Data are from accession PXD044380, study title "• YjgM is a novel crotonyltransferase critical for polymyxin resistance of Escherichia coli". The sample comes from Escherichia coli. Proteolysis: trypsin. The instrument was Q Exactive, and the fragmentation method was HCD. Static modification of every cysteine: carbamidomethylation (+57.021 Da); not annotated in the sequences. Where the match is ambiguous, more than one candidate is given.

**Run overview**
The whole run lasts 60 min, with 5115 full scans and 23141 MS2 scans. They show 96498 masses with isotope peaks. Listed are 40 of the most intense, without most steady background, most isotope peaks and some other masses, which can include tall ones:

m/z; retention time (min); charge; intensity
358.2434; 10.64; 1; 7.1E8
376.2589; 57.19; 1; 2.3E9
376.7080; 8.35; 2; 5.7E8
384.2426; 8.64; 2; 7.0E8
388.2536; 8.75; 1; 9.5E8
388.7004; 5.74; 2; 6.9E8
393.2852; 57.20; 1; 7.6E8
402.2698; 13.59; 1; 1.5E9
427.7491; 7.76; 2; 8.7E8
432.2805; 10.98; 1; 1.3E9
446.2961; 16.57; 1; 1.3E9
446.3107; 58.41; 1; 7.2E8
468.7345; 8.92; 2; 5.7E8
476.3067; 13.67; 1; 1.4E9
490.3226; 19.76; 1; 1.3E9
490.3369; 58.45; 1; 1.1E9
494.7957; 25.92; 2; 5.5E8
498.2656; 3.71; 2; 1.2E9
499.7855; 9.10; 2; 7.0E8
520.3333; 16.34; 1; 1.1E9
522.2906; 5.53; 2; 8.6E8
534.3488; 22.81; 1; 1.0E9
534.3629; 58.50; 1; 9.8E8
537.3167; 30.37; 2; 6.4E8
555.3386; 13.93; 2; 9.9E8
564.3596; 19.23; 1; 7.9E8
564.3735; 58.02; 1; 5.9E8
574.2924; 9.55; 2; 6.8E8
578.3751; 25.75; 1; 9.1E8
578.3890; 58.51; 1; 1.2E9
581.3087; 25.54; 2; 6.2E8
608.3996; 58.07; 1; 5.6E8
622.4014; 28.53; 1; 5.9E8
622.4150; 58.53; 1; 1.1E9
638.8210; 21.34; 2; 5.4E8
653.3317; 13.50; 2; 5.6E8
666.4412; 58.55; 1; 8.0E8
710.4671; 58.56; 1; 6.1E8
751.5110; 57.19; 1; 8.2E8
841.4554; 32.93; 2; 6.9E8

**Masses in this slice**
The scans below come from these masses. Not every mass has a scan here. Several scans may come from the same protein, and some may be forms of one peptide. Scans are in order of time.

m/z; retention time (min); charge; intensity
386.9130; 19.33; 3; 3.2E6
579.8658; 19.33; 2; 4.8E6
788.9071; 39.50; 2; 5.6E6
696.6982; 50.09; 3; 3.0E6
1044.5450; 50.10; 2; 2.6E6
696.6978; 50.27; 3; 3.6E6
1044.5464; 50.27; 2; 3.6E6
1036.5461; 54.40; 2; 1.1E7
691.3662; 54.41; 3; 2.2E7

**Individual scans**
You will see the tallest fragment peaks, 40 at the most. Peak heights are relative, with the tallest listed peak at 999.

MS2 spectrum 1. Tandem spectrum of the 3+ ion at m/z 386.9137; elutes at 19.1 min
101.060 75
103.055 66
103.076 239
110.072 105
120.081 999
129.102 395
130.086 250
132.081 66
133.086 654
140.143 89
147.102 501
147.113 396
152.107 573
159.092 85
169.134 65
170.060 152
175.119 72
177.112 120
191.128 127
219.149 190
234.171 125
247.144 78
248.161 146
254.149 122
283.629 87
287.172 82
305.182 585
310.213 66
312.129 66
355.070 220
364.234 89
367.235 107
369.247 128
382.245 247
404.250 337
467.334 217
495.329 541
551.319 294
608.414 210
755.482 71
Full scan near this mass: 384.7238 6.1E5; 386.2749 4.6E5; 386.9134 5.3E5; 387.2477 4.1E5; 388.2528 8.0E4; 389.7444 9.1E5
Likeliest peptide: K(cr)GKILFVGTK
Estimated confidence: 0.85
Other contenders: KGK(cr)ILFVGTK 0.10
Assignments for the first candidate: F immonium at 120.08, y3 at 305.18, b4 at 495.33, y1 at 147.11, y1-H2O at 129.10, y4 at 404.25, y5 at 551.32, y1-NH3 at 130.09, b3 at 382.25, a4 at 467.33, b5 at 608.41, int(FV-CO) at 219.15, y2 at 248.16, b2 at 254.15, b3-H2O at 364.23, y3-H2O at 287.17, int(FV) at 247.14, b6 at 755.48, a1 at 169.13

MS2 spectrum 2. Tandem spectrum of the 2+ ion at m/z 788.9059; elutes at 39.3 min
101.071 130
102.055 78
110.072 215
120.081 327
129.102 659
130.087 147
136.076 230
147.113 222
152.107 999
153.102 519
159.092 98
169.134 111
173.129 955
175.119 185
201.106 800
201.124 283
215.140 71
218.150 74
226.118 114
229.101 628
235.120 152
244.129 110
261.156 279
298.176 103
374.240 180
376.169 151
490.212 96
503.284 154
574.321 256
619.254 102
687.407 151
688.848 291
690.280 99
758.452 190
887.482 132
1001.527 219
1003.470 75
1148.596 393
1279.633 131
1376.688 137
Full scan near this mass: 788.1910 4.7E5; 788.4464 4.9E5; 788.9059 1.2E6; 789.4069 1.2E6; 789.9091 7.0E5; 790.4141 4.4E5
Likeliest peptide: TVPMFNEALAELNK
Estimated confidence: 0.99
Assignments: a2 at 173.13, int(PM-CO) at 201.11, y1-H2O at 129.10, int(PM) at 229.10, y10 at 1148.60, F immonium at 120.08, y12++ at 688.85, b2 at 201.12, y2 at 261.16, y5 at 574.32, y1 at 147.11, y9 at 1001.53, y3 at 374.24, y4 at 503.28, int(PMF) at 376.17, y6 at 687.41, y1-NH3 at 130.09, y12 at 1376.69, y8 at 887.48, y11 at 1279.63, y2-NH3 at 244.13, b3 at 298.18, int(PMFNE) at 619.25, int(PMFN) at 490.21, E immonium at 102.06

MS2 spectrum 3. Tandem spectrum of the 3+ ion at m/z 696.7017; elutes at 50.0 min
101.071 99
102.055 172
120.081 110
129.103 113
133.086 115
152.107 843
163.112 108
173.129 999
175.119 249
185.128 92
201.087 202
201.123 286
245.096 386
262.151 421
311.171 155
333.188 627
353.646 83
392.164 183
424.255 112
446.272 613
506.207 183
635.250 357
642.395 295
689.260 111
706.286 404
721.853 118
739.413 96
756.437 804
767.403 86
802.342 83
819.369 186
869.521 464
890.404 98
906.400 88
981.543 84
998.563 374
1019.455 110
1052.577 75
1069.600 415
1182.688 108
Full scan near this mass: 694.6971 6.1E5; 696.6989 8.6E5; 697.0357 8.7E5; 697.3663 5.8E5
Likeliest peptide: TVPM(ox)FNEALAELNK(cr)IASR
Estimated confidence: 0.99
Assignments: a2 at 173.13, y6 at 756.44, y3 at 333.19, y4 at 446.27, y7 at 869.52, y2 at 262.15, y9 at 1069.60, int(PM(ox)FNEA) at 706.29, int(PM(ox)) at 245.10, y8 at 998.56, int(PM(ox)FNE) at 635.25, y5 at 642.40, b2 at 201.12, y1 at 175.12, int(EA) at 201.09, int(PM(ox)F) at 392.16, int(PM(ox)FN) at 506.21, E immonium at 102.06, int(NK(cr)) at 311.17, int(LNK(cr)) at 424.26, F immonium at 120.08, y10 at 1182.69, y6-NH3 at 739.41, int(AL) at 185.13, b8 at 906.40, y8-NH3 at 981.54, y9-NH3 at 1052.58

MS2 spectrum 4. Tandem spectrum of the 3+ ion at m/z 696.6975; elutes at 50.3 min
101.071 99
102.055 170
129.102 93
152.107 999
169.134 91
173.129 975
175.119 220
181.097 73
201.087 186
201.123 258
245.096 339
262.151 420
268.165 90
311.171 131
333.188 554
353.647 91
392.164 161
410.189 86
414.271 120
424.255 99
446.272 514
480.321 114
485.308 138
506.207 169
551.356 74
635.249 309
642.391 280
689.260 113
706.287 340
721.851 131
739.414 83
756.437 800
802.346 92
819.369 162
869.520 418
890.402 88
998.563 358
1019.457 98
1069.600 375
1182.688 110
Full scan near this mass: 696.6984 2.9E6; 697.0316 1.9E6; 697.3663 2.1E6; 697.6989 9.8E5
Same precursor as scan 3 and at about the same time. Shared peaks include that scan's y3, y4, y5, y6, y7, y8, y9 and y10.
Likeliest peptide: TVPM(ox)FNEALAELNK(cr)IASR
Estimated confidence: 0.99
Assignments: a2 at 173.13, y6 at 756.44, y3 at 333.19, y4 at 446.27, y2 at 262.15, y7 at 869.52, y9 at 1069.60, y8 at 998.56, int(PM(ox)FNEA) at 706.29, int(PM(ox)) at 245.10, int(PM(ox)FNE) at 635.25, y5 at 642.39, b2 at 201.12, y1 at 175.12, int(EA) at 201.09, E immonium at 102.06, int(PM(ox)FN) at 506.21, int(PM(ox)F) at 392.16, int(NK(cr)) at 311.17, y10 at 1182.69, int(LNK(cr)) at 424.26, y6-NH3 at 739.41

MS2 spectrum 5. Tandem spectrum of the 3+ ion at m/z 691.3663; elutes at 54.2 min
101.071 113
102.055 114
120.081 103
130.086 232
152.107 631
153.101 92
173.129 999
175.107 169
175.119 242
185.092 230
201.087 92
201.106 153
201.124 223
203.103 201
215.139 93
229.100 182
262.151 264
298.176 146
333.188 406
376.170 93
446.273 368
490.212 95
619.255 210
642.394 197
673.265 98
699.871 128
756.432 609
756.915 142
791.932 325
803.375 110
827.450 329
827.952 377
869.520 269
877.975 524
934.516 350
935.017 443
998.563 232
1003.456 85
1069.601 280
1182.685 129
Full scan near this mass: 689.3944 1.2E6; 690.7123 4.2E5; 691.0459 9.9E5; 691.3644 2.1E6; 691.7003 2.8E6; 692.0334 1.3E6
Compared with scan 4, this peptide measures about 15.99 Da lighter. Shared peaks include that scan's y3, y4, y5, y6, y7, y8, y9 and y10.
Likeliest peptide: TVPMFNEALAELNK(cr)IASR
Estimated confidence: 0.99
Assignments: a2 at 173.13, y6 at 756.43, y3 at 333.19, y4 at 446.27, y9 at 1069.60, y7 at 869.52, y2 at 262.15, y1 at 175.12, y8 at 998.56, b2 at 201.12, int(PMFNE) at 619.26, y5 at 642.39, int(PM) at 229.10, int(PM-CO) at 201.11, b3 at 298.18, y10 at 1182.69, E immonium at 102.06, F immonium at 120.08, int(PMFN) at 490.21, int(PMF) at 376.17, int(EA) at 201.09

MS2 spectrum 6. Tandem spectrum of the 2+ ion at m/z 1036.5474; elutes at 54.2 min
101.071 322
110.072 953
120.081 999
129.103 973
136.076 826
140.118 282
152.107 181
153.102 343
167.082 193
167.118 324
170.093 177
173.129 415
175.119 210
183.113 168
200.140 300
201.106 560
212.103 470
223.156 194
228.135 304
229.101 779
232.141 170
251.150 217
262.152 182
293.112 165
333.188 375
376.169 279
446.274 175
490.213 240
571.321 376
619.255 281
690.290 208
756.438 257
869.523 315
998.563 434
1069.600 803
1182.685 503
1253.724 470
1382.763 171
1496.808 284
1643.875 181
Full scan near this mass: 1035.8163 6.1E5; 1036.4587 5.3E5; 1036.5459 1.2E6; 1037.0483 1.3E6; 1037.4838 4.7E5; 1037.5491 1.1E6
The same neutral mass as scan 5, at another charge and at about the same time. Recurring here: scan 5's y2, y3, y4, y6, y7, y8, y9 and y10.
Likeliest peptide: TVPMFNEALAELNK(cr)IASR
Estimated confidence: 0.99
Assignments: F immonium at 120.08, y9 at 1069.60, y10 at 1182.69, y11 at 1253.72, y8 at 998.56, a2 at 173.13, y3 at 333.19, y7 at 869.52, y13 at 1496.81, int(PMFNE) at 619.26, int(PMF) at 376.17, y6 at 756.44, int(PMFN) at 490.21, y1 at 175.12, int(PMFNEA) at 690.29, y2 at 262.15, y14 at 1643.88, y4 at 446.27, y12 at 1382.76, b2-H2O at 183.11

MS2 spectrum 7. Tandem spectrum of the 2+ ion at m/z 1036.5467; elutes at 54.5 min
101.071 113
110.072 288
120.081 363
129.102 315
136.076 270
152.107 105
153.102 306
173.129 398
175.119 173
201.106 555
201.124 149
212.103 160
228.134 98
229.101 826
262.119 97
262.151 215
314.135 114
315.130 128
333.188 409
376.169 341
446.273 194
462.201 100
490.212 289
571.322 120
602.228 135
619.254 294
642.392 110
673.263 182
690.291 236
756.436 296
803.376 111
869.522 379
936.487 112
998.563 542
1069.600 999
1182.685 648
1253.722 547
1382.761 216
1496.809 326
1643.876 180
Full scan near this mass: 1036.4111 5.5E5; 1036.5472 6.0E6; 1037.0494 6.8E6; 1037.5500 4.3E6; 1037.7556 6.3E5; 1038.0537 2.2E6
Same precursor as scan 6 and at about the same time. Shared peaks include that scan's y7, y8, y9, y10, y11, y12, y13 and y14.
Likeliest peptide: TVPMFNEALAELNK(cr)IASR
Estimated confidence: 0.99
Assignments: y9 at 1069.60, int(PM) at 229.10, y10 at 1182.69, int(PM-CO) at 201.11, y11 at 1253.72, y8 at 998.56, y3 at 333.19, a2 at 173.13, y7 at 869.52, F immonium at 120.08, int(PMF) at 376.17, y13 at 1496.81, y6 at 756.44, int(PMFNE) at 619.25, int(PMFN) at 490.21, int(PMFNEA) at 690.29, y12 at 1382.76, y2 at 262.15, y4 at 446.27, y14 at 1643.88, y1 at 175.12, b2 at 201.12, int(NEA) at 315.13, y16++ at 936.49, y5 at 642.39, int(FNEA) at 462.20, int(LN) at 228.13, int(FN) at 262.12

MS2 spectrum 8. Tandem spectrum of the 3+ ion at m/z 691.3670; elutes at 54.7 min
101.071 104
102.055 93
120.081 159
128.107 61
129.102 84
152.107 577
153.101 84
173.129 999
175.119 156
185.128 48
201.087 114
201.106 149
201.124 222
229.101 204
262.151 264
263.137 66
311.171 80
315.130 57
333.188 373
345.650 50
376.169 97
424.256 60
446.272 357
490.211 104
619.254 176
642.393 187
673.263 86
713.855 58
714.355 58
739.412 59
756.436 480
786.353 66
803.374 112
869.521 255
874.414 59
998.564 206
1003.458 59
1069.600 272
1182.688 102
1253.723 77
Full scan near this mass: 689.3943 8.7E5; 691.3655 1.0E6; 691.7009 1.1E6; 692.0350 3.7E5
Same neutral mass as scan 7, at another charge and at about the same time. The peaks in common include scan 7's y4, y5, y6, y7, y8, y9, y10 and y11.
Likeliest peptide: TVPMFNEALAELNK(cr)IASR
Estimated confidence: 0.99
Assignments: a2 at 173.13, y6 at 756.44, y3 at 333.19, y4 at 446.27, y9 at 1069.60, y2 at 262.15, y7 at 869.52, b2 at 201.12, y8 at 998.56, int(PM) at 229.10, y5 at 642.39, int(PMFNE) at 619.25, F immonium at 120.08, y1 at 175.12, int(PM-CO) at 201.11, int(EA) at 201.09, int(PMFN) at 490.21, y10 at 1182.69, int(PMF) at 376.17, E immonium at 102.06, int(NK(cr)) at 311.17, y11 at 1253.72, int(LNK(cr)) at 424.26, y6-NH3 at 739.41, int(NEA) at 315.13, int(AL) at 185.13

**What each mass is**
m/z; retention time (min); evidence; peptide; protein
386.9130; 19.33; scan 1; K(cr)GKILFVGTK (site uncertain); rpsB
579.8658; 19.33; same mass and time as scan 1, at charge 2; K(cr)GKILFVGTK (site uncertain); rpsB
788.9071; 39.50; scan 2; TVPMFNEALAELNK; rpsB
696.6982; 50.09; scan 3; TVPM(ox)FNEALAELNK(cr)IASR; rpsB
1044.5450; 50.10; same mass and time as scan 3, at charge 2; TVPM(ox)FNEALAELNK(cr)IASR; rpsB
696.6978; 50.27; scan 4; TVPM(ox)FNEALAELNK(cr)IASR; rpsB
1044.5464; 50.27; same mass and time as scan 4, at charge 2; TVPM(ox)FNEALAELNK(cr)IASR; rpsB
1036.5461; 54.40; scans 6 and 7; TVPMFNEALAELNK(cr)IASR; rpsB
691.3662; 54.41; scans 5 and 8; TVPMFNEALAELNK(cr)IASR; rpsB

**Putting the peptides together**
- Scans 1, 2, 3, 4, 5, 6, 7 and 8: 3 peptides of Small ribosomal subunit protein uS2 (rpsB, P0A7V2). These scans cover residues 46-73 of its 241 residues.